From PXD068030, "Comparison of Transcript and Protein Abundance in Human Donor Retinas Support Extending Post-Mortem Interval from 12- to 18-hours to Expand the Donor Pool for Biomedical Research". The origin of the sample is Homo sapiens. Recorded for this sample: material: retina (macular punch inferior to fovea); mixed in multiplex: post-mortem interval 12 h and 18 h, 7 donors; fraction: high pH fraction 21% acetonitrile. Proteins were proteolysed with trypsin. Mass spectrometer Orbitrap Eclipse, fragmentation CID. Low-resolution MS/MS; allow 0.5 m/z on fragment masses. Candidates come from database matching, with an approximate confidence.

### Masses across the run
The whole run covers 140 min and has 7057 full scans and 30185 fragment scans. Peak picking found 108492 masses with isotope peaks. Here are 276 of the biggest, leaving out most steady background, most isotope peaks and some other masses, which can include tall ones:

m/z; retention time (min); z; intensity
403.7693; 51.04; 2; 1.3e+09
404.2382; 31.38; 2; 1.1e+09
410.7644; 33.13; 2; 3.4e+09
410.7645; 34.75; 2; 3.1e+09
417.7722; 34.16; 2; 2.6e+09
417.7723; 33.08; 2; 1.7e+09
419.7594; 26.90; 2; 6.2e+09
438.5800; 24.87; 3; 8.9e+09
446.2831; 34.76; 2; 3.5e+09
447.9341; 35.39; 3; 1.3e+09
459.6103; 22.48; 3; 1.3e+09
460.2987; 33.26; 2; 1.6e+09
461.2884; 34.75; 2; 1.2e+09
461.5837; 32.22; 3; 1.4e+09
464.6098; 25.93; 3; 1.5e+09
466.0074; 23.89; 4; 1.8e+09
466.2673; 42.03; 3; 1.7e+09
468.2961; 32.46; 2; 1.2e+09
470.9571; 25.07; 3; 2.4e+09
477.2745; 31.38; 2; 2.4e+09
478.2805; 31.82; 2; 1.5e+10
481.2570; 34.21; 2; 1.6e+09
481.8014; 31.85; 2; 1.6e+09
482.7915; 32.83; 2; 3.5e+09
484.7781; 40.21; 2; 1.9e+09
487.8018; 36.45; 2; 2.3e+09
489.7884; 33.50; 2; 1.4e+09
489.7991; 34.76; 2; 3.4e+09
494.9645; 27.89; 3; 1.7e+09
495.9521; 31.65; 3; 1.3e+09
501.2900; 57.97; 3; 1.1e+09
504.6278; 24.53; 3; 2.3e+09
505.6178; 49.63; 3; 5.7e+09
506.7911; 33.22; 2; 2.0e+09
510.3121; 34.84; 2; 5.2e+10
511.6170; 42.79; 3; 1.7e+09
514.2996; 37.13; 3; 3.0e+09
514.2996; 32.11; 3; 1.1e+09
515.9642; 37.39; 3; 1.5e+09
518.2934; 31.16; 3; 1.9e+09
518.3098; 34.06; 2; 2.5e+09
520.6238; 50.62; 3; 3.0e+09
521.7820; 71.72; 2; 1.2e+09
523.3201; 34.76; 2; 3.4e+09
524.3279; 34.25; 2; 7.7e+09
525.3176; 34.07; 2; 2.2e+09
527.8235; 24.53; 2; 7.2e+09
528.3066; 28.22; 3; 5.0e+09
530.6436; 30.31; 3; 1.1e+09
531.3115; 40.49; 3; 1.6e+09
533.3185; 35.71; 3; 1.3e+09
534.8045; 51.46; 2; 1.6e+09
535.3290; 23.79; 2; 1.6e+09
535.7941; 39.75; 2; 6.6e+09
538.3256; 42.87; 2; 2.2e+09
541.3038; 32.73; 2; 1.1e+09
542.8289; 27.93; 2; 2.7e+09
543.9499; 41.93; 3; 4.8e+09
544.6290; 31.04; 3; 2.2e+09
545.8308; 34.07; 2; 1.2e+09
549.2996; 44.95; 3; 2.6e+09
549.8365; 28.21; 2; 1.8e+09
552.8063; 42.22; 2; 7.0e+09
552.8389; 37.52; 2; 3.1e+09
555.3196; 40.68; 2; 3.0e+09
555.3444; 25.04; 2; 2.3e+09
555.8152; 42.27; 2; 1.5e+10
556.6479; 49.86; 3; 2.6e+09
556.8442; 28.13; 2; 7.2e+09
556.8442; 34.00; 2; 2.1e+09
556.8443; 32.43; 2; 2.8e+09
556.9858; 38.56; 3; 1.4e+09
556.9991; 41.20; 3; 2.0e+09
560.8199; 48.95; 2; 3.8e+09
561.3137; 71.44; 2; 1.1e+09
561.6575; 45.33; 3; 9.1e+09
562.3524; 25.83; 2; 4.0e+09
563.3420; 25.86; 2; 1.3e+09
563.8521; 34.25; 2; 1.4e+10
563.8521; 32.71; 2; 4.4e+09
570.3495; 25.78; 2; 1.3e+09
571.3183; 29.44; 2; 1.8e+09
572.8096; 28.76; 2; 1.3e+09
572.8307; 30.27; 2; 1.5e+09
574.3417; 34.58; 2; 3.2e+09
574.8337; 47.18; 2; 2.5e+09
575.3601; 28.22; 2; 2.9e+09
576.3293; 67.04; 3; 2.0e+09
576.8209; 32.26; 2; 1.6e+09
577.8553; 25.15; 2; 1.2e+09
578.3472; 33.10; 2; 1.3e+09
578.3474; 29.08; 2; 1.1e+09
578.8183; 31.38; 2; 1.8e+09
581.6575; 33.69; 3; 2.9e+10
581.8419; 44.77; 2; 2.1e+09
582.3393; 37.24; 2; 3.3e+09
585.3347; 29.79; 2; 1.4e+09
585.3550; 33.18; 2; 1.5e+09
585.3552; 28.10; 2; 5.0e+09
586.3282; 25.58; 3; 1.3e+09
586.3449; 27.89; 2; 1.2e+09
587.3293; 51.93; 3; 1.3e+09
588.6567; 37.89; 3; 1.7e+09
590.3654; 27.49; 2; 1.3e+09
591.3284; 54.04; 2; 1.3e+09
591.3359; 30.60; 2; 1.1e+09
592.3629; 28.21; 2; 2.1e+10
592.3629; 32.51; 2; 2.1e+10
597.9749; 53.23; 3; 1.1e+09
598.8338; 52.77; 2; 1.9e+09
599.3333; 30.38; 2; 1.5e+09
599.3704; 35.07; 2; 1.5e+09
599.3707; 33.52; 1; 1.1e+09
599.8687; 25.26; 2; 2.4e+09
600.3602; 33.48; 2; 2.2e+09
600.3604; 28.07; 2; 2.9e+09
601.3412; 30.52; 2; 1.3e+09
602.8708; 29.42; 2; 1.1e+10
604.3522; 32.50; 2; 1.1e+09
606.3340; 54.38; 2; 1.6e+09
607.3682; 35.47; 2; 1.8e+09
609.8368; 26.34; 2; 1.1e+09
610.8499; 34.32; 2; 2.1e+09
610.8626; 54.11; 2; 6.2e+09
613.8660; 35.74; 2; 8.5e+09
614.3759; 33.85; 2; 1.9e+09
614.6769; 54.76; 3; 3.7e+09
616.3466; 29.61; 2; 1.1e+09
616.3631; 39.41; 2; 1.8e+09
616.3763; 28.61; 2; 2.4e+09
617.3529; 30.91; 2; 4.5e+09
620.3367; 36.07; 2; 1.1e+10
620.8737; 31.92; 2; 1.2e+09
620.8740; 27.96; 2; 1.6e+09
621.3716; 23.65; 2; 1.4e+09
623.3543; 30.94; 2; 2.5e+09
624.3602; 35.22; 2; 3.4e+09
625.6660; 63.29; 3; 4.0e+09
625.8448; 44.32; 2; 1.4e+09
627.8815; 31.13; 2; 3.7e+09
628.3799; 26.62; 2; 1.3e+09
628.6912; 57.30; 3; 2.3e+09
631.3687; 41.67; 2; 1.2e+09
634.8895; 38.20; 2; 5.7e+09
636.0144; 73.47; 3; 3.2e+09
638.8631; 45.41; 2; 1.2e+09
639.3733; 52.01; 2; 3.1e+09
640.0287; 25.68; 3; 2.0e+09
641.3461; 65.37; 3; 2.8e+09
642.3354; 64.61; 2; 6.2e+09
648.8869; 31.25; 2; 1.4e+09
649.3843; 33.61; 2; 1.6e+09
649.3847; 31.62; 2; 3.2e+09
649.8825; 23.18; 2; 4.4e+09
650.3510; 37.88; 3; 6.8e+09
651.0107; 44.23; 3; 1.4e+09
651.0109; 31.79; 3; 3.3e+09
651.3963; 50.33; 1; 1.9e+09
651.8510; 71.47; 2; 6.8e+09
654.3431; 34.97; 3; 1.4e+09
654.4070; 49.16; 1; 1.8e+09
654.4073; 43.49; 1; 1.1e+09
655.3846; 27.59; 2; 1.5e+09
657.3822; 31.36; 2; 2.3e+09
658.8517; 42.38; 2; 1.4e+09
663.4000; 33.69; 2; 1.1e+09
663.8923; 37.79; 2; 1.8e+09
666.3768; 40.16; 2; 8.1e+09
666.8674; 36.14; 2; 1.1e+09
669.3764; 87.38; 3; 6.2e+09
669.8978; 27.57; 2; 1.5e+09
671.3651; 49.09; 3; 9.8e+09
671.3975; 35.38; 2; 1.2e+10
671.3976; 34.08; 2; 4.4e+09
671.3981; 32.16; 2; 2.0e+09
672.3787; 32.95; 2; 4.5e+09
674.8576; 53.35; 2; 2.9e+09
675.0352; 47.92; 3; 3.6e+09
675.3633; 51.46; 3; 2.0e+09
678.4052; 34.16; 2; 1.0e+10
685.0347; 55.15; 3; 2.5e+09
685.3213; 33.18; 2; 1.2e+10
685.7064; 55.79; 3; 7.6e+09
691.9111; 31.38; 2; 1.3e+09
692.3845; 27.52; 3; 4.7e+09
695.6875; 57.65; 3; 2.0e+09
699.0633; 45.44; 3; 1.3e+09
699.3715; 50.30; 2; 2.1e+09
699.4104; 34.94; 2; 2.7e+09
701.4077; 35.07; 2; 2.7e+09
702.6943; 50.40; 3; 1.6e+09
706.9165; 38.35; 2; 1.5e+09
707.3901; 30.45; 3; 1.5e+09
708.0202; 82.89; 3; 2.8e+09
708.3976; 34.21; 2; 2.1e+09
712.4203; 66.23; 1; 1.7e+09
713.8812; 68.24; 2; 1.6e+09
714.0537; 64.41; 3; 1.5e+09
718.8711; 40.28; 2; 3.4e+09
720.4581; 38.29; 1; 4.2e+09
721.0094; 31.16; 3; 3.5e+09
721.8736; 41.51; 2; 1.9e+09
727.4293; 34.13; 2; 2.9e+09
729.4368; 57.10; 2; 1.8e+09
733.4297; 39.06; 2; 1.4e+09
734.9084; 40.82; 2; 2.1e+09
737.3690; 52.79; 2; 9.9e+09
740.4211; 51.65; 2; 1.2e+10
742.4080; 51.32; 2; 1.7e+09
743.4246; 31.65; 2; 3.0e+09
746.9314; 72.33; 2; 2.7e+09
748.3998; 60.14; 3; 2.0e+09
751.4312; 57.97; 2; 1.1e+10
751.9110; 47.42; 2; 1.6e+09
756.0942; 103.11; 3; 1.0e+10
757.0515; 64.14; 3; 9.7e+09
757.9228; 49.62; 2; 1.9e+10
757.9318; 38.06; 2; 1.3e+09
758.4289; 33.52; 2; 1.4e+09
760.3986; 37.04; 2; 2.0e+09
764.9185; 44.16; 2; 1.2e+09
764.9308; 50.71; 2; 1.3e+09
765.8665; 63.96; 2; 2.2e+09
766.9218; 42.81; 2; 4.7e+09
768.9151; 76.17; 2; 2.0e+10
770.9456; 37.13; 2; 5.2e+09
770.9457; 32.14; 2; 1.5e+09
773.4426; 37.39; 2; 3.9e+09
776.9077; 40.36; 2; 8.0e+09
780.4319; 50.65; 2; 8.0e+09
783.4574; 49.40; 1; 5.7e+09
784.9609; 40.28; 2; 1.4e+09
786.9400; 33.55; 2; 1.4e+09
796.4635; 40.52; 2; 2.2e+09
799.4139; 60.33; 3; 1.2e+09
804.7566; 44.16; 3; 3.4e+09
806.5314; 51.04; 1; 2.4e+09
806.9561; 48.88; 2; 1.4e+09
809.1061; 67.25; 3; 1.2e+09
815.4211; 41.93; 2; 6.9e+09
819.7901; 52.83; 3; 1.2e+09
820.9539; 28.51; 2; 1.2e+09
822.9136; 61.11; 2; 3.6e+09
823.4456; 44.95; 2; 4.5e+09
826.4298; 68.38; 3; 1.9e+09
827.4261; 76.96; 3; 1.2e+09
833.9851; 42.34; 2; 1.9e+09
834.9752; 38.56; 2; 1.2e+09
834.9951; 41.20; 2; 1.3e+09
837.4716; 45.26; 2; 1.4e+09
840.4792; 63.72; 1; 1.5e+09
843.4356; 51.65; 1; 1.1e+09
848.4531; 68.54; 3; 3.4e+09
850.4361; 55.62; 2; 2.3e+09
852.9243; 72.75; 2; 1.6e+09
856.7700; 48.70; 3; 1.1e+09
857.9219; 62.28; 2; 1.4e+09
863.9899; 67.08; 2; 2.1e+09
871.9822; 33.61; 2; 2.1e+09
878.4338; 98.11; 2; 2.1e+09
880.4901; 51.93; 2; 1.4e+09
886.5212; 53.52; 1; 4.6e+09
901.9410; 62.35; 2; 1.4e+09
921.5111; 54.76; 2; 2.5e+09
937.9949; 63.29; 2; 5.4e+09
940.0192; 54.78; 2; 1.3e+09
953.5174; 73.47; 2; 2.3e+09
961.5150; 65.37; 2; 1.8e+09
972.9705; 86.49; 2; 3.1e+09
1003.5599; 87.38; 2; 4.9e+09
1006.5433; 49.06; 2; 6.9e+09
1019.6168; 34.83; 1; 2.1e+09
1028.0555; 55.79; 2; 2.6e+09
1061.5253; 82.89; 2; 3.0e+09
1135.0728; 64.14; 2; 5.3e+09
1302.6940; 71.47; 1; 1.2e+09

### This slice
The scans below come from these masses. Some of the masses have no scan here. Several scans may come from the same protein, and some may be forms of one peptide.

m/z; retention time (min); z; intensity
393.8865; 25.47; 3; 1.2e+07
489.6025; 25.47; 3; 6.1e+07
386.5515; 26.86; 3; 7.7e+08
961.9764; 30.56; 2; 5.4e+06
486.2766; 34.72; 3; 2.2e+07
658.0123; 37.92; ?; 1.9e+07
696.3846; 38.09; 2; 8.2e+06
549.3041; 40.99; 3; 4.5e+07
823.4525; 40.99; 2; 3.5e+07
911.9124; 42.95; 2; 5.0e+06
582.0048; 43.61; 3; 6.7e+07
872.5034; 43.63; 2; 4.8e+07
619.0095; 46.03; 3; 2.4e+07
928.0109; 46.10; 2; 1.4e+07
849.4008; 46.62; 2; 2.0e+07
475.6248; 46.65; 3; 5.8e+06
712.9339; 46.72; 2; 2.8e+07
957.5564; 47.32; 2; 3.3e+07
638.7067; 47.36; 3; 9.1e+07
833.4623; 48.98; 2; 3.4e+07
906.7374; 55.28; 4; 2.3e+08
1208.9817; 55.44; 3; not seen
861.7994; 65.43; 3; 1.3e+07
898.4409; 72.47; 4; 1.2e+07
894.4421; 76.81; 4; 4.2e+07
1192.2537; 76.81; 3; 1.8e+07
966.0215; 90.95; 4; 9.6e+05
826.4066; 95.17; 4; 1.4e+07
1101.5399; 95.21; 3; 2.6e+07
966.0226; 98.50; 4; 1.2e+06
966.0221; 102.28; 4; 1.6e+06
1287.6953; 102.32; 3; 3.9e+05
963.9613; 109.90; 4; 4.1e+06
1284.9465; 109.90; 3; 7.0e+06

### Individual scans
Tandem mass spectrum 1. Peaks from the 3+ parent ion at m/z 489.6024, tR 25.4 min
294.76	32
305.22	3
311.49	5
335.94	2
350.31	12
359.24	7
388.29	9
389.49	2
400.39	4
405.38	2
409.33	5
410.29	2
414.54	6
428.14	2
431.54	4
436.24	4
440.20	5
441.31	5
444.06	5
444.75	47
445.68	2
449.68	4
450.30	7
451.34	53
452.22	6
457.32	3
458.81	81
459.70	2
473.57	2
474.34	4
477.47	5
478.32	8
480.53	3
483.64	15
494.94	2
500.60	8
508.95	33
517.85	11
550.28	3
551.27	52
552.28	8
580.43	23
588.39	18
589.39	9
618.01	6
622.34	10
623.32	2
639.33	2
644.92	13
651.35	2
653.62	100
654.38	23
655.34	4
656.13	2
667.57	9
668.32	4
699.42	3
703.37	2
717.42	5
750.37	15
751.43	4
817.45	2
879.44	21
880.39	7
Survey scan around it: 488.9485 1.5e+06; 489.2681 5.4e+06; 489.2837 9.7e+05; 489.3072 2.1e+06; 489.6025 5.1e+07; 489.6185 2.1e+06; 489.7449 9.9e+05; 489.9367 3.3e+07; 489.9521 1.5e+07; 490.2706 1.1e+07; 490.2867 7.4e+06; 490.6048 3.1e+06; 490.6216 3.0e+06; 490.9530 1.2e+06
First choice: [TMTpro]-MDAQEHK[TMTpro] (99%)
From: Beta-crystallin B1 (CRYBB1, P53674)
Annotated peaks: y1 = 451.34, y2 = 588.39, y2++ = 294.76, y3 = 717.42, y5++ = 458.81, b1 = 436.24, b2 = 551.27, b3 = 622.34, b4 = 750.37, b5 = 879.44, b5++ = 440.20, b6++ = 508.95, y3-H2O = 699.42, p-H2O+++ = 483.64, y1 isotope = 452.22, b2 isotope = 552.28, y2 isotope = 589.39, b3 isotope = 623.32, b4 isotope = 751.43, b5 isotope = 880.39

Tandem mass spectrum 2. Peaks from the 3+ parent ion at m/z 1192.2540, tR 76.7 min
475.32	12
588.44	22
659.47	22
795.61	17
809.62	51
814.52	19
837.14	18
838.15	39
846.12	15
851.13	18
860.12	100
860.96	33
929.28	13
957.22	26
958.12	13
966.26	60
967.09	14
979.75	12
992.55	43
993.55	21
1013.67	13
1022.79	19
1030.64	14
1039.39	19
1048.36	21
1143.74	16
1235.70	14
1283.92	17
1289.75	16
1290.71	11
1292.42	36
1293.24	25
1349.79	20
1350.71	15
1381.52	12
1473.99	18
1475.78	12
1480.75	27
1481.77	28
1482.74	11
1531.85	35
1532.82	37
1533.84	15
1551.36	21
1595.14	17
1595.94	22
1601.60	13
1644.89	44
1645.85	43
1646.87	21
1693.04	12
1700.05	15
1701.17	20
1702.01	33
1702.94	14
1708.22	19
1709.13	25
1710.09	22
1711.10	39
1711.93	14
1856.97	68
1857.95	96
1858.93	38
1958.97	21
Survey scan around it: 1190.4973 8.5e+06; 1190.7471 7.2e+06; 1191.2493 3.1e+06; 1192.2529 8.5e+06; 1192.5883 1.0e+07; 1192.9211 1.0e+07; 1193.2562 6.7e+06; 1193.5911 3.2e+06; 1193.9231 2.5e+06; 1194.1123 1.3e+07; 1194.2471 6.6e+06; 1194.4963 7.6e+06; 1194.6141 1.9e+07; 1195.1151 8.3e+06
First choice: [TMTpro]-AVLASMDNENMHTPDIGGQGTTSEAIQDVIR (99%)
From: Isocitrate dehydrogenase [NAD] subunit gamma, mitochondrial (IDH3G, P51553)
Annotated peaks: y7 = 814.52, y9 = 1030.64, y12 = 1289.75, y15 = 1531.85, y16 = 1644.89, y18 = 1856.97, y18++ = 929.28, y19++ = 979.75, y20++ = 1048.36, y24++ = 1292.42, b2 = 475.32, b3 = 588.44, b4 = 659.47, b7 = 992.55, b9 = 1235.70, b11 = 1480.75, b12++ = 809.62, b13++ = 860.12, b15++ = 966.26, b16++ = 1022.79, b19++ = 1143.74, b24++ = 1381.52, b28++ = 1595.14, b30++ = 1701.17, b15-H2O++ = 957.22, y25++ or b10 = 1349.79, b7 isotope = 993.55, y12 isotope = 1290.71, b11 isotope = 1481.77, y15 isotope = 1532.82, y16 isotope = 1645.85, y18 isotope = 1857.95

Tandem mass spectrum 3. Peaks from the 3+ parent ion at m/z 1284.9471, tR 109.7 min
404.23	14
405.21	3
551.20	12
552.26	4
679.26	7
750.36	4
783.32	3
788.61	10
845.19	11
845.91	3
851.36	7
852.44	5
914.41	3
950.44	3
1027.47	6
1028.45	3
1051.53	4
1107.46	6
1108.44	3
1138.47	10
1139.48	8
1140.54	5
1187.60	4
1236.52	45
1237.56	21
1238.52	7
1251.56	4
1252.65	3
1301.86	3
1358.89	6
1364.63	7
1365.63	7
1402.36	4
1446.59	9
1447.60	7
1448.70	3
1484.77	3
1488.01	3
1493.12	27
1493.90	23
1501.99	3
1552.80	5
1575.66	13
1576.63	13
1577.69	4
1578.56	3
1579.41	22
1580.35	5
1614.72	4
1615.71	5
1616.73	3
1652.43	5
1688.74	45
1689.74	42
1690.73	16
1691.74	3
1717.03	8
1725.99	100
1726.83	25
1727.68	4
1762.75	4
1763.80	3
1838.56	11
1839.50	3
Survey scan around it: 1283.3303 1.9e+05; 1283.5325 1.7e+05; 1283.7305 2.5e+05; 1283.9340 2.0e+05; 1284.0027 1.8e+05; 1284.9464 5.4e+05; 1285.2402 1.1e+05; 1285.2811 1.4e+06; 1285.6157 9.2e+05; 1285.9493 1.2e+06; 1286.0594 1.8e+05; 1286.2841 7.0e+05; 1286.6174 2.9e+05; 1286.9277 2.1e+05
First choice: [TMTpro]-VTEDENDEPIEIPSEDDGTVLLSTVTAQFPGAC[Carbamidomethyl] (90%)
From: TAR DNA-binding protein 43 (TARDBP, Q13148)
Annotated peaks: y5 = 551.20, y6 = 679.26, y7 = 750.36, y8 = 851.36, y9 = 950.44, y10 = 1051.53, y11 = 1138.47, y12 = 1251.56, y13 = 1364.63, b1 = 404.23, b7 = 1107.46, b8 = 1236.52, b10 = 1446.59, b11 = 1575.66, b11++ = 788.61, b12 = 1688.74, b12++ = 845.19, b25-H2O++ or b25-NH3++ = 1493.12, b1 isotope = 405.21, y5 isotope = 552.26, y8 isotope = 852.44, b7 isotope = 1108.44, y11 isotope = 1139.48, b8 isotope = 1237.56, y12 isotope = 1252.65, y13 isotope = 1365.63, b10 isotope = 1447.60, b11 isotope = 1576.63, b12 isotope = 1689.74

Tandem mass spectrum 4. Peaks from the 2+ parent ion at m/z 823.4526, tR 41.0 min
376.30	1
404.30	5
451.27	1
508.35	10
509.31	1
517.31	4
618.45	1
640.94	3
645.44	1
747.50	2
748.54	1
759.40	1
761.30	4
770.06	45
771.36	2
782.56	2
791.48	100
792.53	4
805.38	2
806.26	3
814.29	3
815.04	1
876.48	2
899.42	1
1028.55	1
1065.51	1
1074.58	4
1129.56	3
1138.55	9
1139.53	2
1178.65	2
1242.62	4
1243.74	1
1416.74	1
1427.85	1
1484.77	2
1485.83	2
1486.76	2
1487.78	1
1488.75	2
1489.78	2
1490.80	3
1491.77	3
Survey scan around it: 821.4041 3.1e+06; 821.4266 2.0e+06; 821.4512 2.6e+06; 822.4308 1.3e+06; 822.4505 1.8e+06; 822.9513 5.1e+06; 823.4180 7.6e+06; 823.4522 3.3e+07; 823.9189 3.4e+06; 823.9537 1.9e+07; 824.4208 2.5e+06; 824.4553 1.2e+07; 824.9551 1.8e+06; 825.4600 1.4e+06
First choice: [TMTpro]-VITEEM[Oxidation]N[Deamidated]GK[TMTpro] (99%)
From: Band 4.1-like protein 2 (EPB41L2, O43491)
Annotated peaks: y2 = 508.35, y7 = 1129.56, y8 = 1242.62, b1 = 404.30, b2 = 517.31, b3 = 618.45, b4 = 747.50, b5 = 876.48, b7 = 1138.55, b8-NH3 = 1178.65, a1 = 376.30, y2 isotope = 509.31, b4 isotope = 748.54, b7 isotope = 1139.53, y8 isotope = 1243.74

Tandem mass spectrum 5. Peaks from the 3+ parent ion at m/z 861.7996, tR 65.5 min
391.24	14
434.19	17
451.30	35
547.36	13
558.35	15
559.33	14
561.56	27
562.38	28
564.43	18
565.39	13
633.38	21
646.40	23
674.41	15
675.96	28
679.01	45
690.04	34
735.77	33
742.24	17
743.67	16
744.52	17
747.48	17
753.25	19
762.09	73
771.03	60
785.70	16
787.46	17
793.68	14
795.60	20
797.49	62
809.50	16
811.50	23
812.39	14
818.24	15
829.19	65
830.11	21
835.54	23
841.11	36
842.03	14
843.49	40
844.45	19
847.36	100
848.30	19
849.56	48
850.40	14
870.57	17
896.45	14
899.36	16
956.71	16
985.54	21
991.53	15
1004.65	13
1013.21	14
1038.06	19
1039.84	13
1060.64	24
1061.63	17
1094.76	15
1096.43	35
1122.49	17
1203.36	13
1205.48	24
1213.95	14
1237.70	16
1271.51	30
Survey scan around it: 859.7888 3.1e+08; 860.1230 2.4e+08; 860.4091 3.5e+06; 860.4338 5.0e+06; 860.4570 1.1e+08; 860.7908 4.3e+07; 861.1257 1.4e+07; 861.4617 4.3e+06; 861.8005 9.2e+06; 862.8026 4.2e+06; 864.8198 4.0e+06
First choice: [TMTpro]-RIVITGDGDIDHDQALAQAIR selected as M+2 (50%) or [TMTpro]-RIVITGDGDIDHDQ[Deamidated]ALAQAIR selected as M+1 (10%)
A deamidated peptide is hard to tell from a heavier isotope of the unmodified one.
From: Band 4.1-like protein 2 (EPB41L2, O43491), if the peptide is right
Annotated peaks for the leading candidate: y5 = 558.35, y8 = 870.57, y9 = 985.54, y10 = 1122.49, y11 = 1237.70, y12++ = 675.96, y12+++ = 451.30, y14++ = 762.09, y19++ = 1004.65

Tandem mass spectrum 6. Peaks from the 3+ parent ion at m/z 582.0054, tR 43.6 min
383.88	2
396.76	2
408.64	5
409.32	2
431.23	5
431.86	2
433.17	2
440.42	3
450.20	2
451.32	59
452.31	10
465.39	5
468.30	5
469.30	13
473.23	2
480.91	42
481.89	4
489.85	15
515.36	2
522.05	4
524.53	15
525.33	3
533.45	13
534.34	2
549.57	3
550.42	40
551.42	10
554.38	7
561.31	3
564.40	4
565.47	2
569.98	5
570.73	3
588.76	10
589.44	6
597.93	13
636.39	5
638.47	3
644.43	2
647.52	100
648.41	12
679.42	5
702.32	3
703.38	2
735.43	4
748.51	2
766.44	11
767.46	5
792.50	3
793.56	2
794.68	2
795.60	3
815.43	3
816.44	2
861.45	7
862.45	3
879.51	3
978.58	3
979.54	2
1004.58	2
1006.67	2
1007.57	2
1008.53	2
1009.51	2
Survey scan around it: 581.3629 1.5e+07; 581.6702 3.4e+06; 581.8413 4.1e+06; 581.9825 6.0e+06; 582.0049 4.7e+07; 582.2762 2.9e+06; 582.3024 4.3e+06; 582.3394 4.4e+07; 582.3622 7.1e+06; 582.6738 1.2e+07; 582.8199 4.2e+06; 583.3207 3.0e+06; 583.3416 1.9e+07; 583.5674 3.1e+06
First choice: [TMTpro]-TTEVGSVSEVK[TMTpro] (99%)
From: Band 4.1-like protein 2 (EPB41L2, O43491)
Annotated peaks: y1 = 451.32, y2 = 550.42, y3 = 679.42, y4 = 766.44, b3 = 636.39, b4 = 735.43, b5 = 792.50, b5++ = 396.76, b6 = 879.51, b7 = 978.58, b7++ = 489.85, b8++ = 533.45, b9++ = 597.93, b10++ = 647.52, b6-H2O = 861.45, b7-H2O++ = 480.91, b8-H2O++ = 524.53, b9-H2O++ = 588.76, y1 isotope = 452.31, y2 isotope = 551.42, y4 isotope = 767.46, b5 isotope = 793.56, b6-H2O isotope = 862.45, b7 isotope = 979.54

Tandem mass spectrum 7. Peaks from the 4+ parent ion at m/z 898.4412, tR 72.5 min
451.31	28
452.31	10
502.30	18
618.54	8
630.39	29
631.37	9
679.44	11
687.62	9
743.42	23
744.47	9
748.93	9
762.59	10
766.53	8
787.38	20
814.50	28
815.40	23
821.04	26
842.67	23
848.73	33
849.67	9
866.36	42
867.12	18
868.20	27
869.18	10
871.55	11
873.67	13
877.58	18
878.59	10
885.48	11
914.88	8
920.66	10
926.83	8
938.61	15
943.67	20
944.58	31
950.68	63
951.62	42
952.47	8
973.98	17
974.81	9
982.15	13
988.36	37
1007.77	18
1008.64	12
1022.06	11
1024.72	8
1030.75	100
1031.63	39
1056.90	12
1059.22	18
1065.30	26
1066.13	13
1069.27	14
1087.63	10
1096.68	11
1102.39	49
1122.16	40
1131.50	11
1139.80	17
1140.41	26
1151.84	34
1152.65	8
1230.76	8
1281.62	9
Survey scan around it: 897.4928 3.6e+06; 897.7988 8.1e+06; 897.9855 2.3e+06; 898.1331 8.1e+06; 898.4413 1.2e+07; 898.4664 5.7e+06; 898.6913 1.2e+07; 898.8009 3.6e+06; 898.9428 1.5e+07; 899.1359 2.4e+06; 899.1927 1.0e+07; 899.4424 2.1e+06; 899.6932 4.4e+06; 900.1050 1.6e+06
Against scan 2, this peptide measures about 16.00 Da heavier. Recurring here: that scan's y7. Shifted by that mass, divided by the ion's charge: that scan's b13++ to 868.20, b15++ to 973.98, b19++ to 1151.84.
First choice: [TMTpro]-AVLASM[Oxidation]DNENMHTPDIGGQGTTSEAIQDVIR (50%) or [TMTpro]-AVLASMDNENM[Oxidation]HTPDIGGQGTTSEAIQDVIR (45%)
Positional isomers that this scan does not fully resolve.
From: Isocitrate dehydrogenase [NAD] subunit gamma, mitochondrial (IDH3G, P51553)
Annotated peaks for the leading candidate: y4 = 502.30, y5 = 630.39, y6 = 743.42, y7 = 814.50, y8 = 943.67, y10 = 1131.50, y15++ = 766.53, b13++ = 868.20, b15++ = 973.98, b17++ = 1059.22, b18++ = 1087.63, b19++ = 1151.84, b21++ = 1230.76, b16++ or y9 = 1030.75, y5 isotope = 631.37, y6 isotope = 744.47

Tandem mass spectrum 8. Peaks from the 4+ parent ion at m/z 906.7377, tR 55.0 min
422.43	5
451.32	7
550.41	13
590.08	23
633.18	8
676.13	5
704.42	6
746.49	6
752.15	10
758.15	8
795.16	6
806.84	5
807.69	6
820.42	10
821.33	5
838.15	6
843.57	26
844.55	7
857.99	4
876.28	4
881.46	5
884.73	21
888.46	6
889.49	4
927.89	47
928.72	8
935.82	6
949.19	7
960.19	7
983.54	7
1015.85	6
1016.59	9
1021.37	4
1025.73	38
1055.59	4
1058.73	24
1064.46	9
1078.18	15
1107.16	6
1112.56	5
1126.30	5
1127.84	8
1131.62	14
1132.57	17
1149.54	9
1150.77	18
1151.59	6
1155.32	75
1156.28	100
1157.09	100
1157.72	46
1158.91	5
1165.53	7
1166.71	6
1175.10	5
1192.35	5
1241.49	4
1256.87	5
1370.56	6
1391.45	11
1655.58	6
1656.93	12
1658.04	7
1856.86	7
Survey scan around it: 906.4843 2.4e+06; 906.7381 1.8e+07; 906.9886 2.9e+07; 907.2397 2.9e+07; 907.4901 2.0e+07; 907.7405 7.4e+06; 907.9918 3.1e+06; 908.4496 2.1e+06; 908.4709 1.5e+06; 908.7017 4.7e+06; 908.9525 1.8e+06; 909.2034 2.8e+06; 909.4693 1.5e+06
First choice: [TMTpro]-EEQEYEEEVEEEPRPAAK[TMTpro]PPVVK[TMTpro] (99%)
From: a variant or close relative of Band 4.1-like protein 2 (EPB41L2, O43491)
Annotated peaks: y1 = 451.32, y2 = 550.41, y4 = 746.49, y5 = 843.57, y5++ = 422.43, y9++ = 758.15, y11++ = 884.73, y11+++ = 590.08, y12++ = 949.19, y12+++ = 633.18, y14++ = 1078.18, y15++ = 1127.84, y15+++ = 752.15, y16++ = 1192.35, y17++ = 1256.87, y18+++ = 881.46, y19+++ = 935.82, y21+++ = 1021.37, y22+++ = 1064.46, b4 = 820.42, b5 = 983.54, b6 = 1112.56, b7 = 1241.49, b8 = 1370.56, b12 = 1856.86, b14++ = 1055.59, b17++ = 1175.10, b18++ = 1391.45, b18+++ = 927.89, b21+++ = 1025.73, b4 isotope = 821.33, y5 isotope = 844.55

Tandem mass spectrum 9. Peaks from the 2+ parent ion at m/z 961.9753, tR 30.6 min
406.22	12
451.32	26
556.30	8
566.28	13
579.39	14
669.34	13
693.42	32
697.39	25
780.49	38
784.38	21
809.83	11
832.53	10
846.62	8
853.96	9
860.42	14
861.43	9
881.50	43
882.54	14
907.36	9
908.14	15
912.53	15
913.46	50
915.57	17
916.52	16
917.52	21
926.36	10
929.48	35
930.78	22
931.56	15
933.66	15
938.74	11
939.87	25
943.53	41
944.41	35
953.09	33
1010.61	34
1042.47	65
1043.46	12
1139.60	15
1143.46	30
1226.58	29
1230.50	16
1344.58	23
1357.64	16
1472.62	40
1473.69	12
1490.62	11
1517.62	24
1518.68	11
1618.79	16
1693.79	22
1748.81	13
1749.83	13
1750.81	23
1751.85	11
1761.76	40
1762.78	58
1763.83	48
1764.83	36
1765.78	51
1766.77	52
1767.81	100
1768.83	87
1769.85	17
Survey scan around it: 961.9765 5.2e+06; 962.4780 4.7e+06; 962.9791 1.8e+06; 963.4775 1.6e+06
First choice: [TMTpro]-TC[Carbamidomethyl]MSEETSNQK[TMTpro] (99%)
From: Vascular endothelial zinc finger 1 (VEZF1, Q14119)
Annotated peaks: y1 = 451.32, y2 = 579.39, y3 = 693.42, y4 = 780.49, y5 = 881.50, y6 = 1010.61, y7 = 1139.60, y8 = 1226.58, y9 = 1357.64, y10 = 1517.62, b1 = 406.22, b2 = 566.28, b3 = 697.39, b4 = 784.38, b5 = 913.46, b6 = 1042.47, b7 = 1143.46, b8 = 1230.50, b9 = 1344.58, b10 = 1472.62, a3 = 669.34, p-H2O++ = 953.09, y5 isotope = 882.54, b6 isotope = 1043.46, b10 isotope = 1473.69, y10 isotope = 1518.68

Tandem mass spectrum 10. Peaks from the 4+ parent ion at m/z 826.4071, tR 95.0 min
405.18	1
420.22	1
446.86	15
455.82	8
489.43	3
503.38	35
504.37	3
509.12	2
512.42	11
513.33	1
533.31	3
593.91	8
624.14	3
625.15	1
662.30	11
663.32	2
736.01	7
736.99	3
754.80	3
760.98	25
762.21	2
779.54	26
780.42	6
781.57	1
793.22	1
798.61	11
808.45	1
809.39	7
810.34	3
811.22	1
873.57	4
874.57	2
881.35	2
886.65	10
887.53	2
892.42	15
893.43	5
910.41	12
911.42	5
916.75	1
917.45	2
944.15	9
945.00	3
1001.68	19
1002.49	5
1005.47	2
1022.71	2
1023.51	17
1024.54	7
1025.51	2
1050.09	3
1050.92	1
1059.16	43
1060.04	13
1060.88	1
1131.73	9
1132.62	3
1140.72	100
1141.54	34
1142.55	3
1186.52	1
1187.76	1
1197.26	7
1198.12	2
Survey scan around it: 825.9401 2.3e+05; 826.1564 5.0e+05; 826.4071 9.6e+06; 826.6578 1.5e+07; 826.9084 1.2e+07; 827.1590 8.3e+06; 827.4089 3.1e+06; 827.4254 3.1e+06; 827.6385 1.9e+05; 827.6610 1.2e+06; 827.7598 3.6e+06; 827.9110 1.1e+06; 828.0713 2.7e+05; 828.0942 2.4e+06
First choice: [TMTpro]-DLEFTIYDDDDVSPFLEGLEERPQR (99%)
From: Proteasome subunit alpha type-1 (PSMA1, P25786)
Annotated peaks: y12++ = 736.01, y13++ = 779.54, y15++ = 886.65, y16++ = 944.15, y17++ = 1001.68, y18++ = 1059.16, y19++ = 1140.72, y19+++ = 760.98, y20++ = 1197.26, y20+++ = 798.61, b2 = 533.31, b3 = 662.30, b4 = 809.39, b5 = 910.41, b6 = 1023.51, b6++ = 512.42, b12++ = 873.57, y18-H2O++ = 1050.09, y19-H2O++ = 1131.73, b5-H2O = 892.42, b3 isotope = 663.32, b4 isotope = 810.34, b5-H2O isotope = 893.43, b5 isotope = 911.42, b6 isotope = 1024.54

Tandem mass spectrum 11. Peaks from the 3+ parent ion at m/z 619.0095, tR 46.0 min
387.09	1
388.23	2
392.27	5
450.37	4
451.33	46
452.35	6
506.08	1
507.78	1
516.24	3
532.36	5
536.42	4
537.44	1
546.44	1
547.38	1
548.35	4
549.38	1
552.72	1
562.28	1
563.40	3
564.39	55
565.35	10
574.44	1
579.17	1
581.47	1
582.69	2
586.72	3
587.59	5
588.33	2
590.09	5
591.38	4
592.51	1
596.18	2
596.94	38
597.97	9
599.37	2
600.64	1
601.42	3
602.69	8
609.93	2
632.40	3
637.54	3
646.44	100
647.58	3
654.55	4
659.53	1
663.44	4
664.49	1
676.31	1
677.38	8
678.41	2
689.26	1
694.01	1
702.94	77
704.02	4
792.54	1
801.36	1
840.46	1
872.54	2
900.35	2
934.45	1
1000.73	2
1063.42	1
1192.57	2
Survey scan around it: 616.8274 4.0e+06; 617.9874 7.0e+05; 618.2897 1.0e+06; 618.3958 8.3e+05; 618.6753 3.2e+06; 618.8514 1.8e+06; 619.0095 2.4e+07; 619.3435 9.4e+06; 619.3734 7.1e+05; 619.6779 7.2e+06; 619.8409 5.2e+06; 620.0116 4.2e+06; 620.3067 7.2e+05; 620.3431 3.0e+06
First choice: [TMTpro]-SPTSPC[Carbamidomethyl]EEVIK[TMTpro] (99%)
From: Phytanoyl-CoA hydroxylase-interacting protein-like (PHYHIPL, Q96FC7)
Annotated peaks: y1 = 451.33, y2 = 564.39, y3 = 663.44, y7++ = 590.09, b1 = 392.27, b4 = 677.38, b8 = 1192.57, b8++ = 596.94, b9++ = 646.44, b10++ = 702.94, y2 isotope = 565.35, y3 isotope = 664.49, b4 isotope = 678.41

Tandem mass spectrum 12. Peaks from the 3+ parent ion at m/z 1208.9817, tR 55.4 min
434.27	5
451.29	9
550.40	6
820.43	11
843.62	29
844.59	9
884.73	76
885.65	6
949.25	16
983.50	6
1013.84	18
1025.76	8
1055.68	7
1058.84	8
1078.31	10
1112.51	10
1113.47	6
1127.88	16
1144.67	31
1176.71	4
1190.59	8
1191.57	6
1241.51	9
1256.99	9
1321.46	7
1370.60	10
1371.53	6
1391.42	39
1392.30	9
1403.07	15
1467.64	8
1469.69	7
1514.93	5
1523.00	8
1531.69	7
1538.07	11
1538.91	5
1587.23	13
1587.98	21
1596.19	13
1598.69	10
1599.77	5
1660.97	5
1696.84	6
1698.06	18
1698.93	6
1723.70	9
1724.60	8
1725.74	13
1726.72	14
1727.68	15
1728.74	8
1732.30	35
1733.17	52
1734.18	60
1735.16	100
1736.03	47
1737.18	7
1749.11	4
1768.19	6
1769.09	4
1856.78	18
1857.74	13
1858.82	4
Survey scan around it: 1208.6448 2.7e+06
First choice: [TMTpro]-EEQEYEEEVEEEPRPAAK[TMTpro]PPVVK[TMTpro] selected as M+1 (99%)
From: a variant or close relative of Band 4.1-like protein 2 (EPB41L2, O43491)
Annotated peaks: y1 = 451.29, y2 = 550.40, y5 = 843.62, y9 = 1514.93, y11 = 1768.19, y11++ = 884.73, y12++ = 949.25, y13++ = 1013.84, y14++ = 1078.31, y15++ = 1127.88, y17++ = 1256.99, y18++ = 1321.46, y19++ = 1403.07, y20++ = 1467.64, y22++ = 1596.19, b1 = 434.27, b4 = 820.43, b5 = 983.50, b6 = 1112.51, b7 = 1241.51, b8 = 1370.60, b9 = 1469.69, b10 = 1598.69, b12 = 1856.78, b14++ = 1055.68, b18++ = 1391.42, b21++ = 1538.07, b21+++ = 1025.76, y5 isotope = 844.59, b6 isotope = 1113.47, b8 isotope = 1371.53, b10 isotope = 1599.77, y11 isotope = 1769.09, b12 isotope = 1857.74

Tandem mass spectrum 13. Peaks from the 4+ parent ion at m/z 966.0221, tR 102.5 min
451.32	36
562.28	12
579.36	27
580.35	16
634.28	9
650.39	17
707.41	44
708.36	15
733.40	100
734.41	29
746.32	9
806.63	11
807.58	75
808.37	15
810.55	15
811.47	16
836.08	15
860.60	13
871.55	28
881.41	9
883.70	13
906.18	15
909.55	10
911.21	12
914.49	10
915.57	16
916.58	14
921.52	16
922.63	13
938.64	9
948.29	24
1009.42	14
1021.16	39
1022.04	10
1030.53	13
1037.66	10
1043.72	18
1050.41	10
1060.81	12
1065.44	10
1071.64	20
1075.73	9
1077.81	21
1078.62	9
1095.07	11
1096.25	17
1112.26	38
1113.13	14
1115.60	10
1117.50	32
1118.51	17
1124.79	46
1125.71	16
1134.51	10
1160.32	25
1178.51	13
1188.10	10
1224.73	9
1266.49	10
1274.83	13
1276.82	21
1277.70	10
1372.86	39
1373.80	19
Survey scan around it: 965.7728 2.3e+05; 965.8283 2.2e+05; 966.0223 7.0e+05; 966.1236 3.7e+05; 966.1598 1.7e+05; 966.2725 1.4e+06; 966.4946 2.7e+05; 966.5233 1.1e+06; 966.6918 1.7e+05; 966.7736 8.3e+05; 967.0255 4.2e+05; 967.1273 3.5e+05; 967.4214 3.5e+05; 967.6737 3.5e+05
First choice: [TMTpro]-EEAVPEASPVTQAGASVITVETVIQEN[Deamidated]VGAQK[TMTpro] (98%)
From: Band 4.1-like protein 2 (EPB41L2, O43491)
Annotated peaks: y1 = 451.32, y2 = 579.36, y3 = 650.39, y4 = 707.41, y5 = 806.63, y6 = 921.52, y7 = 1050.41, y8 = 1178.51, y13++ = 860.60, y14++ = 911.21, y17++ = 1060.81, y18++ = 1096.25, y19++ = 1124.79, y20++ = 1160.32, y22++ = 1274.83, y24++ = 1372.86, b3 = 634.28, b4 = 733.40, b7 = 1030.53, b8 = 1117.50, b13++ = 807.58, b18++ = 1021.16, b19++ = 1071.64, b20-H2O++ = 1112.26, b23-H2O++ = 1276.82, y4 isotope = 708.36, b4 isotope = 734.41, b8 isotope = 1118.51

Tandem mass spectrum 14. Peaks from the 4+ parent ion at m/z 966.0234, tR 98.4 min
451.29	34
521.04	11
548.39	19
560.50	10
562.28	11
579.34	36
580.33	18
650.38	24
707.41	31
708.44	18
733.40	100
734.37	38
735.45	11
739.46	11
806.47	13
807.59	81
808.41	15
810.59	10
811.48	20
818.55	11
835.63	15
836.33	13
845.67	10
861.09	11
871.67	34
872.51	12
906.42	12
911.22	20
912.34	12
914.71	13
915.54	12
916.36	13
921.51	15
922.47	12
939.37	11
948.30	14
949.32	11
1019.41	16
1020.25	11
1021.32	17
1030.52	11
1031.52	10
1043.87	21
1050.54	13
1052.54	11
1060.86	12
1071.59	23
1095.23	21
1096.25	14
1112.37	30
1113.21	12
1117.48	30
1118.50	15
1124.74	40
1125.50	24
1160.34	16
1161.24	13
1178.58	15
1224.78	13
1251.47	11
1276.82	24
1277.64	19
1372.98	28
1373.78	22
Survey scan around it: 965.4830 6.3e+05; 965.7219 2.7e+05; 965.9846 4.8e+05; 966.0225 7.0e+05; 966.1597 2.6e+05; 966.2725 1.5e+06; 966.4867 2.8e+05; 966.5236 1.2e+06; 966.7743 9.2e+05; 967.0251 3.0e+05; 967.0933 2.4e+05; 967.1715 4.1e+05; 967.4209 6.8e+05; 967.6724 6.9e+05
Same precursor as scan 13, but 4 min earlier. Shared peaks include scan 13's y5, y6, y7, y8, y17++, y19++, y20++ and y24++.
First choice: [TMTpro]-EEAVPEASPVTQAGASVITVETVIQEN[Deamidated]VGAQK[TMTpro] (98%)
From: Band 4.1-like protein 2 (EPB41L2, O43491)
Annotated peaks: y1 = 451.29, y2 = 579.34, y3 = 650.38, y4 = 707.41, y5 = 806.47, y6 = 921.51, y7 = 1050.54, y8 = 1178.58, y17++ = 1060.86, y19++ = 1124.74, y20++ = 1160.34, y24++ = 1372.98, b4 = 733.40, b7 = 1030.52, b8 = 1117.48, b13++ = 807.59, b15++ = 871.67, b19++ = 1071.59, y2-NH3 = 562.28, b23-H2O++ = 1276.82, y2 isotope = 580.33, y4 isotope = 708.44, b4 isotope = 734.37, b8 isotope = 1118.50

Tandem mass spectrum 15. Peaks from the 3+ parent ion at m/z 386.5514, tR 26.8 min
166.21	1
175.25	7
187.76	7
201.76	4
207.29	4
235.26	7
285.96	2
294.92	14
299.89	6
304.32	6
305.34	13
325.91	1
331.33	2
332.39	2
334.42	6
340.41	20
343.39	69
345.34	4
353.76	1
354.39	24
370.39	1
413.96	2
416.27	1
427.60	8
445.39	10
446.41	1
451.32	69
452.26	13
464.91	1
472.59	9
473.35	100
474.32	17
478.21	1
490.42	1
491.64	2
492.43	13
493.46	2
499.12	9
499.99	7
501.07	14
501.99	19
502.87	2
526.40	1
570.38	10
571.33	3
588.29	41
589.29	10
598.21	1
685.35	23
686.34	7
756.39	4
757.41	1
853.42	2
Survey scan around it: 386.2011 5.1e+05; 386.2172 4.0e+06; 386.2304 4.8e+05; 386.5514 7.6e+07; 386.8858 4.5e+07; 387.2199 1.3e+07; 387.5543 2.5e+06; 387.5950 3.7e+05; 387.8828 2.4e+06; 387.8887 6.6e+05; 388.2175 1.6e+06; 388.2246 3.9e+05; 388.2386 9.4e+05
First choice: [TMTpro]-PAPHFER (99%)
From: Band 4.1-like protein 2 (EPB41L2, O43491) (or a close relative)
Annotated peaks: y1 = 175.25, y2 = 304.32, y3 = 451.32, y4 = 588.29, y4++ = 294.92, y5 = 685.35, y5++ = 343.39, y6 = 756.39, b2 = 473.35, b3 = 570.38, b4++ = 354.39, b6++ = 492.43, b4-H2O++ = 345.34, a2 = 445.39, y3 isotope = 452.26, b2 isotope = 474.32, y4 isotope = 589.29, y5 isotope = 686.34, y6 isotope = 757.41

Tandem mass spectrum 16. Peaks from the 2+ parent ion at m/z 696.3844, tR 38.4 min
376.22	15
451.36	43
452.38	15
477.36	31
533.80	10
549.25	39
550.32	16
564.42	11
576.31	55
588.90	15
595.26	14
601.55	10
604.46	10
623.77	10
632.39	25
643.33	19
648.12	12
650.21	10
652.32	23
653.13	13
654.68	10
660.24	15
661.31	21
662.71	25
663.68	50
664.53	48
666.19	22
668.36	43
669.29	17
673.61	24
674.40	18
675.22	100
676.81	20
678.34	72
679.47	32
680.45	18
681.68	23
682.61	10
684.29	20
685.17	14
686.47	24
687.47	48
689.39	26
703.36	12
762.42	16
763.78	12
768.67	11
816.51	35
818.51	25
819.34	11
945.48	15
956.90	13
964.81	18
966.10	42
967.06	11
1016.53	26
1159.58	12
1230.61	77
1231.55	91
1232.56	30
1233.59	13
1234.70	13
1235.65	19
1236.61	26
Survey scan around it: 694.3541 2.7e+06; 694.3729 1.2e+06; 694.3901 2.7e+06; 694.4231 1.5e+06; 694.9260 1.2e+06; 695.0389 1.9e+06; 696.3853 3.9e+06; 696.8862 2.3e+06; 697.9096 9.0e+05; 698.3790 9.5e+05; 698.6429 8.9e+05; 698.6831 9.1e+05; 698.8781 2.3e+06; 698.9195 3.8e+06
First choice: [TMTpro]-AAELPPGNYR (90%)
From: Beta-crystallin B1 (CRYBB1, P53674)
Annotated peaks: y6 = 703.36, y7 = 816.51, y8 = 945.48, y9 = 1016.53, b1 = 376.22, b3 = 576.31, b4 = 689.39, p-H2O++ = 687.47

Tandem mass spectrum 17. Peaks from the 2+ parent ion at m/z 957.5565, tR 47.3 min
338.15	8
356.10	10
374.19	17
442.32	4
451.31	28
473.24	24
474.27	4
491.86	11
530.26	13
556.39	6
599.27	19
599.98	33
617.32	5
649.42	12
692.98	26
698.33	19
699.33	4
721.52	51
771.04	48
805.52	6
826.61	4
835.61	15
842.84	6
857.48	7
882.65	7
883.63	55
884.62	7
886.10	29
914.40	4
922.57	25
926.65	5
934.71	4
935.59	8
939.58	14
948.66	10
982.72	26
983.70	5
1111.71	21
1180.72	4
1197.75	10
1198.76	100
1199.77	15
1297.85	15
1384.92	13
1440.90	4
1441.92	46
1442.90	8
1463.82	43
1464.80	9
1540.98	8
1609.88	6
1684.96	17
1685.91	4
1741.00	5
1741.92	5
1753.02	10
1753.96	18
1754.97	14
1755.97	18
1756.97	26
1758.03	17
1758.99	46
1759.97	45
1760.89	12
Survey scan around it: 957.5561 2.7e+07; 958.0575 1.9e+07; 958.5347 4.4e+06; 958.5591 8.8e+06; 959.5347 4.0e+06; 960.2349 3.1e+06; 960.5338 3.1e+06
First choice: [Acetyl]-TTEVGSVSEVK[TMTpro]K[TMTpro] (99%)
From: Band 4.1-like protein 2 (EPB41L2, O43491)
Annotated peaks: y1 = 451.31, y2 = 883.63, y3 = 982.72, y4 = 1111.71, y5 = 1198.76, y6 = 1297.85, y6++ = 649.42, y7 = 1384.92, y7++ = 692.98, y8 = 1441.92, y8++ = 721.52, y9 = 1540.98, y9++ = 771.04, y10++ = 835.61, y11++ = 886.10, b3 = 374.19, b4 = 473.24, b5 = 530.26, b6 = 617.32, b11 = 1463.82, y5-H2O = 1180.72, y10-H2O++ = 826.61, y11-H2O = 1753.02, y11-NH3 = 1753.96, b3-H2O = 356.10, b6-H2O = 599.27, b7-H2O = 698.33, b9-H2O = 914.40, p-H2O++ = 948.66, b4 isotope = 474.27, b7-H2O isotope = 699.33, y2 isotope = 884.62, y3 isotope = 983.70, y5 isotope = 1199.77, y8 isotope = 1442.90, b11 isotope = 1464.80, y11-NH3 isotope = 1754.97

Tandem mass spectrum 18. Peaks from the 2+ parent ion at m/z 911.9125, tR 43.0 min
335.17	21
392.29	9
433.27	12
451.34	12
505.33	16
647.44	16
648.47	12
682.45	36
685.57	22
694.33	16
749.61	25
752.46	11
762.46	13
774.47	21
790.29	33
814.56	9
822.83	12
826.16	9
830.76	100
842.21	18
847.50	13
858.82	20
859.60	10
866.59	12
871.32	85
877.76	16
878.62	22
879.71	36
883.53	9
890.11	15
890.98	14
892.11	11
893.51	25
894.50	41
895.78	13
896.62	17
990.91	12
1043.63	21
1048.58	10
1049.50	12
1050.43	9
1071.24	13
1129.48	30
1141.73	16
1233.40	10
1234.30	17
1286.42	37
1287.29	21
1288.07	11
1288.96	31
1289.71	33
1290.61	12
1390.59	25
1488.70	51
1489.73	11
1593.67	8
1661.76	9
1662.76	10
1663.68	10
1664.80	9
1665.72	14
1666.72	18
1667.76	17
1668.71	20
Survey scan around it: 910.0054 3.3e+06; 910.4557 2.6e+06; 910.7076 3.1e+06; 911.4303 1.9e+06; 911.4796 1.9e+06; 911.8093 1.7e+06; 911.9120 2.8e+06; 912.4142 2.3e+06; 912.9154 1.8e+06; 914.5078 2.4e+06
First choice: [TMTpro]-QTC[Carbamidomethyl]PSANYFDC[Carbamidomethyl]R (50%)
From: Proteasome subunit alpha type-1 (PSMA1, P25786), if the peptide is right
Annotated peaks: y2 = 335.17, y9 = 1129.48, y10 = 1289.71, y11 = 1390.59, b1 = 433.27, b3 = 694.33, b10 = 1488.70, b4-NH3 = 774.47, y10 isotope = 1290.61, b10 isotope = 1489.73

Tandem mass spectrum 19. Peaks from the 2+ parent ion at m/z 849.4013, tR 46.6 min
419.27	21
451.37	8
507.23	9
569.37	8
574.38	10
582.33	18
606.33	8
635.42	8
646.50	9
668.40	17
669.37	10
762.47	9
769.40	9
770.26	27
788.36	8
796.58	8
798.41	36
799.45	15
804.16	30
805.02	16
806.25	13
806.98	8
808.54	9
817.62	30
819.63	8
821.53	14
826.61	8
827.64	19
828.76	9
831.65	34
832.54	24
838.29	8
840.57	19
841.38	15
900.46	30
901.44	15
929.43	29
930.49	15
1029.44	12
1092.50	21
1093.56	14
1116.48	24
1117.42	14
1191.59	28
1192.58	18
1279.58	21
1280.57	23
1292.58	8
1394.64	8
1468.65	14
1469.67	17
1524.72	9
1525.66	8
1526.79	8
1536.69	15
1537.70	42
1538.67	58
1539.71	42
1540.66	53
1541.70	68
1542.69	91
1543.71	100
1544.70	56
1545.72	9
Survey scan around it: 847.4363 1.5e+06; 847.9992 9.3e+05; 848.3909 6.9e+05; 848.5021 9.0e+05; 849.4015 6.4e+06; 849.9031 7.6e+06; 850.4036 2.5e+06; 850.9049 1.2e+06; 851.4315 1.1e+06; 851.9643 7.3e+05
First choice: [TMTpro]-NYSEMYVTC[Carbamidomethyl]AR (99%)
From: Regucalcin (RGN, Q15493)
Annotated peaks: y4 = 507.23, y5 = 606.33, y6 = 769.40, y7 = 900.46, y8 = 1029.44, y9 = 1116.48, y10 = 1279.58, b1 = 419.27, b2 = 582.33, b3 = 669.37, b4 = 798.41, b5 = 929.43, b6 = 1092.50, b7 = 1191.59, b8 = 1292.58, p-H2O++ = 840.57, b4 isotope = 799.45, y7 isotope = 901.44, b5 isotope = 930.49, b6 isotope = 1093.56, y9 isotope = 1117.42, b7 isotope = 1192.58

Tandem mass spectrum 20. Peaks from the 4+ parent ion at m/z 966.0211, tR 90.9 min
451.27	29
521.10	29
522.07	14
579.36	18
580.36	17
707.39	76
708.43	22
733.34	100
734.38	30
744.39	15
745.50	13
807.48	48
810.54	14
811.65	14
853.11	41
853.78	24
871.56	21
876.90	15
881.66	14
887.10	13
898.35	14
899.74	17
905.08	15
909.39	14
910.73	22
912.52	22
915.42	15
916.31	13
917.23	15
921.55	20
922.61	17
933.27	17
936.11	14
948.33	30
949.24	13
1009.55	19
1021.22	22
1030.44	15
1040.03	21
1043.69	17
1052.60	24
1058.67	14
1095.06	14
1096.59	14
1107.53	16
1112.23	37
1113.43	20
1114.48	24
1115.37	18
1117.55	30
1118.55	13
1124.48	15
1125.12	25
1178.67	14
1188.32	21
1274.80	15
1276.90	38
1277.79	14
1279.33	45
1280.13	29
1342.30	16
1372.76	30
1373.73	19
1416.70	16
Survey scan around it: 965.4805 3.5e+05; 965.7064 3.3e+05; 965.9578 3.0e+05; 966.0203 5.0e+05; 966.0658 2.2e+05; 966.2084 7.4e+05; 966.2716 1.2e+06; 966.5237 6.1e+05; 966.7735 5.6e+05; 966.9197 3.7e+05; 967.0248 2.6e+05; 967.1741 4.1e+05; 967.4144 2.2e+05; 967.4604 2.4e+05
Same precursor as scan 13, but 12 min earlier. Shared peaks include scan 13's y2, y4, y6, y8, y18++, y19++, y22++ and y24++.
First choice: [TMTpro]-EEAVPEASPVTQAGASVITVETVIQEN[Deamidated]VGAQK[TMTpro] (70%) or [TMTpro]-EEAVPEASPVTQAGASVITVETVIQENVGAQ[Deamidated]K[TMTpro] (10%)
Positional isomers that this scan does not fully resolve.
From: Band 4.1-like protein 2 (EPB41L2, O43491), if the peptide is right
Annotated peaks for the leading candidate: y1 = 451.27, y2 = 579.36, y4 = 707.39, y6 = 921.55, y8 = 1178.67, y18++ = 1096.59, y19++ = 1125.12, y22++ = 1274.80, y24++ = 1372.76, y25++ = 1416.70, b4 = 733.34, b7 = 1030.44, b8 = 1117.55, b13++ = 807.48, b18++ = 1021.22, b24++ = 1342.30, b20-H2O++ = 1112.23, b23-H2O++ = 1276.90, y4 isotope = 708.43, b4 isotope = 734.38, b8 isotope = 1118.55

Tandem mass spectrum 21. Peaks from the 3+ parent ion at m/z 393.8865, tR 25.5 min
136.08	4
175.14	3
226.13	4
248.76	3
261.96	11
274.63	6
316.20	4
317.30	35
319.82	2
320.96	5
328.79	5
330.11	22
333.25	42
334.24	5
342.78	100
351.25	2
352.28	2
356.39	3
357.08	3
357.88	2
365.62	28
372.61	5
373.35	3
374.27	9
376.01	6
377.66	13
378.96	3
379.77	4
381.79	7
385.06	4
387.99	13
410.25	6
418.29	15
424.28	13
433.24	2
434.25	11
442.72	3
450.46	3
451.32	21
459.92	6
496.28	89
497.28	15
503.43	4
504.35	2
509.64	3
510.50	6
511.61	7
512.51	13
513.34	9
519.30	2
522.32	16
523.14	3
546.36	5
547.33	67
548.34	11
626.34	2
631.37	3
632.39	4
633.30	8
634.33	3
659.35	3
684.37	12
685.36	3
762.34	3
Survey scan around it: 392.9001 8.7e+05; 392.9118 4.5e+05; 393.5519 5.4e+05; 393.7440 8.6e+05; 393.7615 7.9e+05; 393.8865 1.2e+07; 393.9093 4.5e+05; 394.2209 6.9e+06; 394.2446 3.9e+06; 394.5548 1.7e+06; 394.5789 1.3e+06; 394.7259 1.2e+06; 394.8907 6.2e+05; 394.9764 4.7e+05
First choice: [TMTpro]-IEHYASR (99%)
From: Dystrophin (DMD, P11532)
Annotated peaks: y1 = 175.14, y3 = 333.25, y4 = 496.28, y5 = 633.30, y5++ = 317.30, y6 = 762.34, y6++ = 381.79, b1 = 418.29, b2 = 547.33, b3 = 684.37, b3++ = 342.78, b4++ = 424.28, y3-NH3 = 316.20, a2 = 519.30, p-H2O+++ = 387.99, imm. Y = 136.08, y4 isotope = 497.28, b2 isotope = 548.34, y5 isotope = 634.33, b3 isotope = 685.36

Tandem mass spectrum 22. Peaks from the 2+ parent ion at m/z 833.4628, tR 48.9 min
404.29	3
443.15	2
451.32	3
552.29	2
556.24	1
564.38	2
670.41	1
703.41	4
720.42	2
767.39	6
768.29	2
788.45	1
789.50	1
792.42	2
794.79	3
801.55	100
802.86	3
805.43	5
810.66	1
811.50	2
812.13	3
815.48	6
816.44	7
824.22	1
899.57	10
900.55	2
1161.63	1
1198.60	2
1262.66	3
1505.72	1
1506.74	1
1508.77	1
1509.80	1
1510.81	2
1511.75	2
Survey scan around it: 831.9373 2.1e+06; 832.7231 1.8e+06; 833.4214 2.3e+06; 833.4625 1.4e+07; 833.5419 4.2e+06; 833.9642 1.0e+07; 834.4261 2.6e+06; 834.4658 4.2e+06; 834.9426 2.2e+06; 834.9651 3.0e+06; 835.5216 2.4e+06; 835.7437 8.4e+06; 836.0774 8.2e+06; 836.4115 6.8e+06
First choice: [TMTpro]-VTM[Oxidation]DAPVSSVALR (90%)
From: Regucalcin (RGN, Q15493)
Annotated peaks: y9 = 899.57, y12 = 1262.66, b1 = 404.29, b4 = 767.39, b4 isotope = 768.29, y9 isotope = 900.55

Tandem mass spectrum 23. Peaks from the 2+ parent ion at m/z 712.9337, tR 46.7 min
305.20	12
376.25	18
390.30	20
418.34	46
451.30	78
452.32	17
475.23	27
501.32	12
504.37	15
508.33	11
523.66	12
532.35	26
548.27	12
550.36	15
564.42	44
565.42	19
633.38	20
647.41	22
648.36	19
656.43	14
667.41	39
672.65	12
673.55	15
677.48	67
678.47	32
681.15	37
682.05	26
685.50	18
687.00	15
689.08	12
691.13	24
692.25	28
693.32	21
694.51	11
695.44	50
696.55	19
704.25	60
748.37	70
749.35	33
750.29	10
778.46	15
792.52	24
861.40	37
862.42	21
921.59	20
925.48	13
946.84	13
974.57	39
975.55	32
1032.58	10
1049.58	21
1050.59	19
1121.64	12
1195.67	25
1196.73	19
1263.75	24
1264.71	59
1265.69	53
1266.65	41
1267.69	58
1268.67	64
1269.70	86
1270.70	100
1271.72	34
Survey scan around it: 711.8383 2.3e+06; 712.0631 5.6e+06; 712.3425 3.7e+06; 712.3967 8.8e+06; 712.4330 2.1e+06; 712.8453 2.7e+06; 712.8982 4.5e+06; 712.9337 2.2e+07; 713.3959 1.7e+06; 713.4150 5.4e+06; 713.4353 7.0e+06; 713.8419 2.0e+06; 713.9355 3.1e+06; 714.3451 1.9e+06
First choice: [TMTpro]-AQEDILK[TMTpro] (99%)
From: Band 4.1-like protein 2 (EPB41L2, O43491)
Annotated peaks: y1 = 451.30, y2 = 564.42, y3 = 677.48, y4 = 792.52, y5 = 921.59, y6 = 1049.58, b1 = 376.25, b2 = 504.37, b3 = 633.38, b4 = 748.37, b5 = 861.40, b6 = 974.57, y6-NH3 = 1032.58, p-H2O++ = 704.25, y1 isotope = 452.32, y2 isotope = 565.42, y3 isotope = 678.47, b4 isotope = 749.35, b5 isotope = 862.42

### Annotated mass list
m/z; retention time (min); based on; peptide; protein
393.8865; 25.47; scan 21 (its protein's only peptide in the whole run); [TMTpro]-IEHYASR; DMD (rests on one peptide)
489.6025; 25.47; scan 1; [TMTpro]-MDAQEHK[TMTpro]; CRYBB1
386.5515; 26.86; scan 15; [TMTpro]-PAPHFER; EPB41L2 (or a close relative)
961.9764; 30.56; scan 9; [TMTpro]-TC[Carbamidomethyl]MSEETSNQK[TMTpro]; VEZF1
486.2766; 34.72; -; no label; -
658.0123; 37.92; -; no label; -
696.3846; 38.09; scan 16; [TMTpro]-AAELPPGNYR; CRYBB1
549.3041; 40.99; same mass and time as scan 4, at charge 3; [TMTpro]-VITEEM[Oxidation]N[Deamidated]GK[TMTpro]; EPB41L2
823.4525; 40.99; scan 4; [TMTpro]-VITEEM[Oxidation]N[Deamidated]GK[TMTpro]; EPB41L2
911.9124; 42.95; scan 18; [TMTpro]-QTC[Carbamidomethyl]PSANYFDC[Carbamidomethyl]R (uncertain); PSMA1, if the peptide is right
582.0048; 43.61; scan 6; [TMTpro]-TTEVGSVSEVK[TMTpro]; EPB41L2
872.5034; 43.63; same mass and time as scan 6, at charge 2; [TMTpro]-TTEVGSVSEVK[TMTpro]; EPB41L2
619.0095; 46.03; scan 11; [TMTpro]-SPTSPC[Carbamidomethyl]EEVIK[TMTpro]; PHYHIPL
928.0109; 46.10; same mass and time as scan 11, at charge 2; [TMTpro]-SPTSPC[Carbamidomethyl]EEVIK[TMTpro]; PHYHIPL
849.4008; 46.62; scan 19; [TMTpro]-NYSEMYVTC[Carbamidomethyl]AR; RGN
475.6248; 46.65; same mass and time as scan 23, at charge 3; [TMTpro]-AQEDILK[TMTpro]; EPB41L2
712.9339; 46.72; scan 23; [TMTpro]-AQEDILK[TMTpro]; EPB41L2
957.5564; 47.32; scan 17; [Acetyl]-TTEVGSVSEVK[TMTpro]K[TMTpro]; EPB41L2
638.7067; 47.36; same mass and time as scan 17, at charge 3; [Acetyl]-TTEVGSVSEVK[TMTpro]K[TMTpro]; EPB41L2
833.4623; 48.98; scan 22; [TMTpro]-VTM[Oxidation]DAPVSSVALR; RGN
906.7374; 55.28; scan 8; [TMTpro]-EEQEYEEEVEEEPRPAAK[TMTpro]PPVVK[TMTpro]; a variant or close relative of EPB41L2
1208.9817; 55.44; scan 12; [TMTpro]-EEQEYEEEVEEEPRPAAK[TMTpro]PPVVK[TMTpro] selected as M+1; a variant or close relative of EPB41L2
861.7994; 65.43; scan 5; [TMTpro]-RIVITGDGDIDHDQALAQAIR selected as M+2 (uncertain); EPB41L2, if the peptide is right
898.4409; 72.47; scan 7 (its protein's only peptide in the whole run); [TMTpro]-AVLASM[Oxidation]DNENMHTPDIGGQGTTSEAIQDVIR (site uncertain); IDH3G (rests on one peptide)
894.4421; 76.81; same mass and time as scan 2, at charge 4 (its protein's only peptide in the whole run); [TMTpro]-AVLASMDNENMHTPDIGGQGTTSEAIQDVIR; IDH3G (rests on one peptide)
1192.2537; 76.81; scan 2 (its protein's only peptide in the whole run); [TMTpro]-AVLASMDNENMHTPDIGGQGTTSEAIQDVIR; IDH3G (rests on one peptide)
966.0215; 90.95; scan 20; [TMTpro]-EEAVPEASPVTQAGASVITVETVIQEN[Deamidated]VGAQK[TMTpro] (uncertain); EPB41L2, if the peptide is right
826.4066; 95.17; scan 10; [TMTpro]-DLEFTIYDDDDVSPFLEGLEERPQR; PSMA1
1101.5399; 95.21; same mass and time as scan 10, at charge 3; [TMTpro]-DLEFTIYDDDDVSPFLEGLEERPQR; PSMA1
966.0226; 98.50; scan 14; [TMTpro]-EEAVPEASPVTQAGASVITVETVIQEN[Deamidated]VGAQK[TMTpro]; EPB41L2
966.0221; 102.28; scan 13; [TMTpro]-EEAVPEASPVTQAGASVITVETVIQEN[Deamidated]VGAQK[TMTpro]; EPB41L2
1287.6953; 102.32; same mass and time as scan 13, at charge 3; [TMTpro]-EEAVPEASPVTQAGASVITVETVIQEN[Deamidated]VGAQK[TMTpro]; EPB41L2
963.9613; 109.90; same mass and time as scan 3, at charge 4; [TMTpro]-VTEDENDEPIEIPSEDDGTVLLSTVTAQFPGAC[Carbamidomethyl]; TARDBP
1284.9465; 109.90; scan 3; [TMTpro]-VTEDENDEPIEIPSEDDGTVLLSTVTAQFPGAC[Carbamidomethyl]; TARDBP

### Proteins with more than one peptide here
- Scans 1 and 16: 2 peptides of Beta-crystallin B1 (CRYBB1, P53674). These scans cover residues 51-60 and 144-150 of its 252 residues.
- Scans 4, 6, 8, 12, 13, 14, 15, 17 and 23: 7 peptides of Band 4.1-like protein 2 (EPB41L2, O43491) or of its close relatives. Scans 5 and 20 may belong here too.
- Scans 19 and 22: 2 peptides of Regucalcin (RGN, Q15493). These scans cover residues 52-64 and 254-264 of its 299 residues.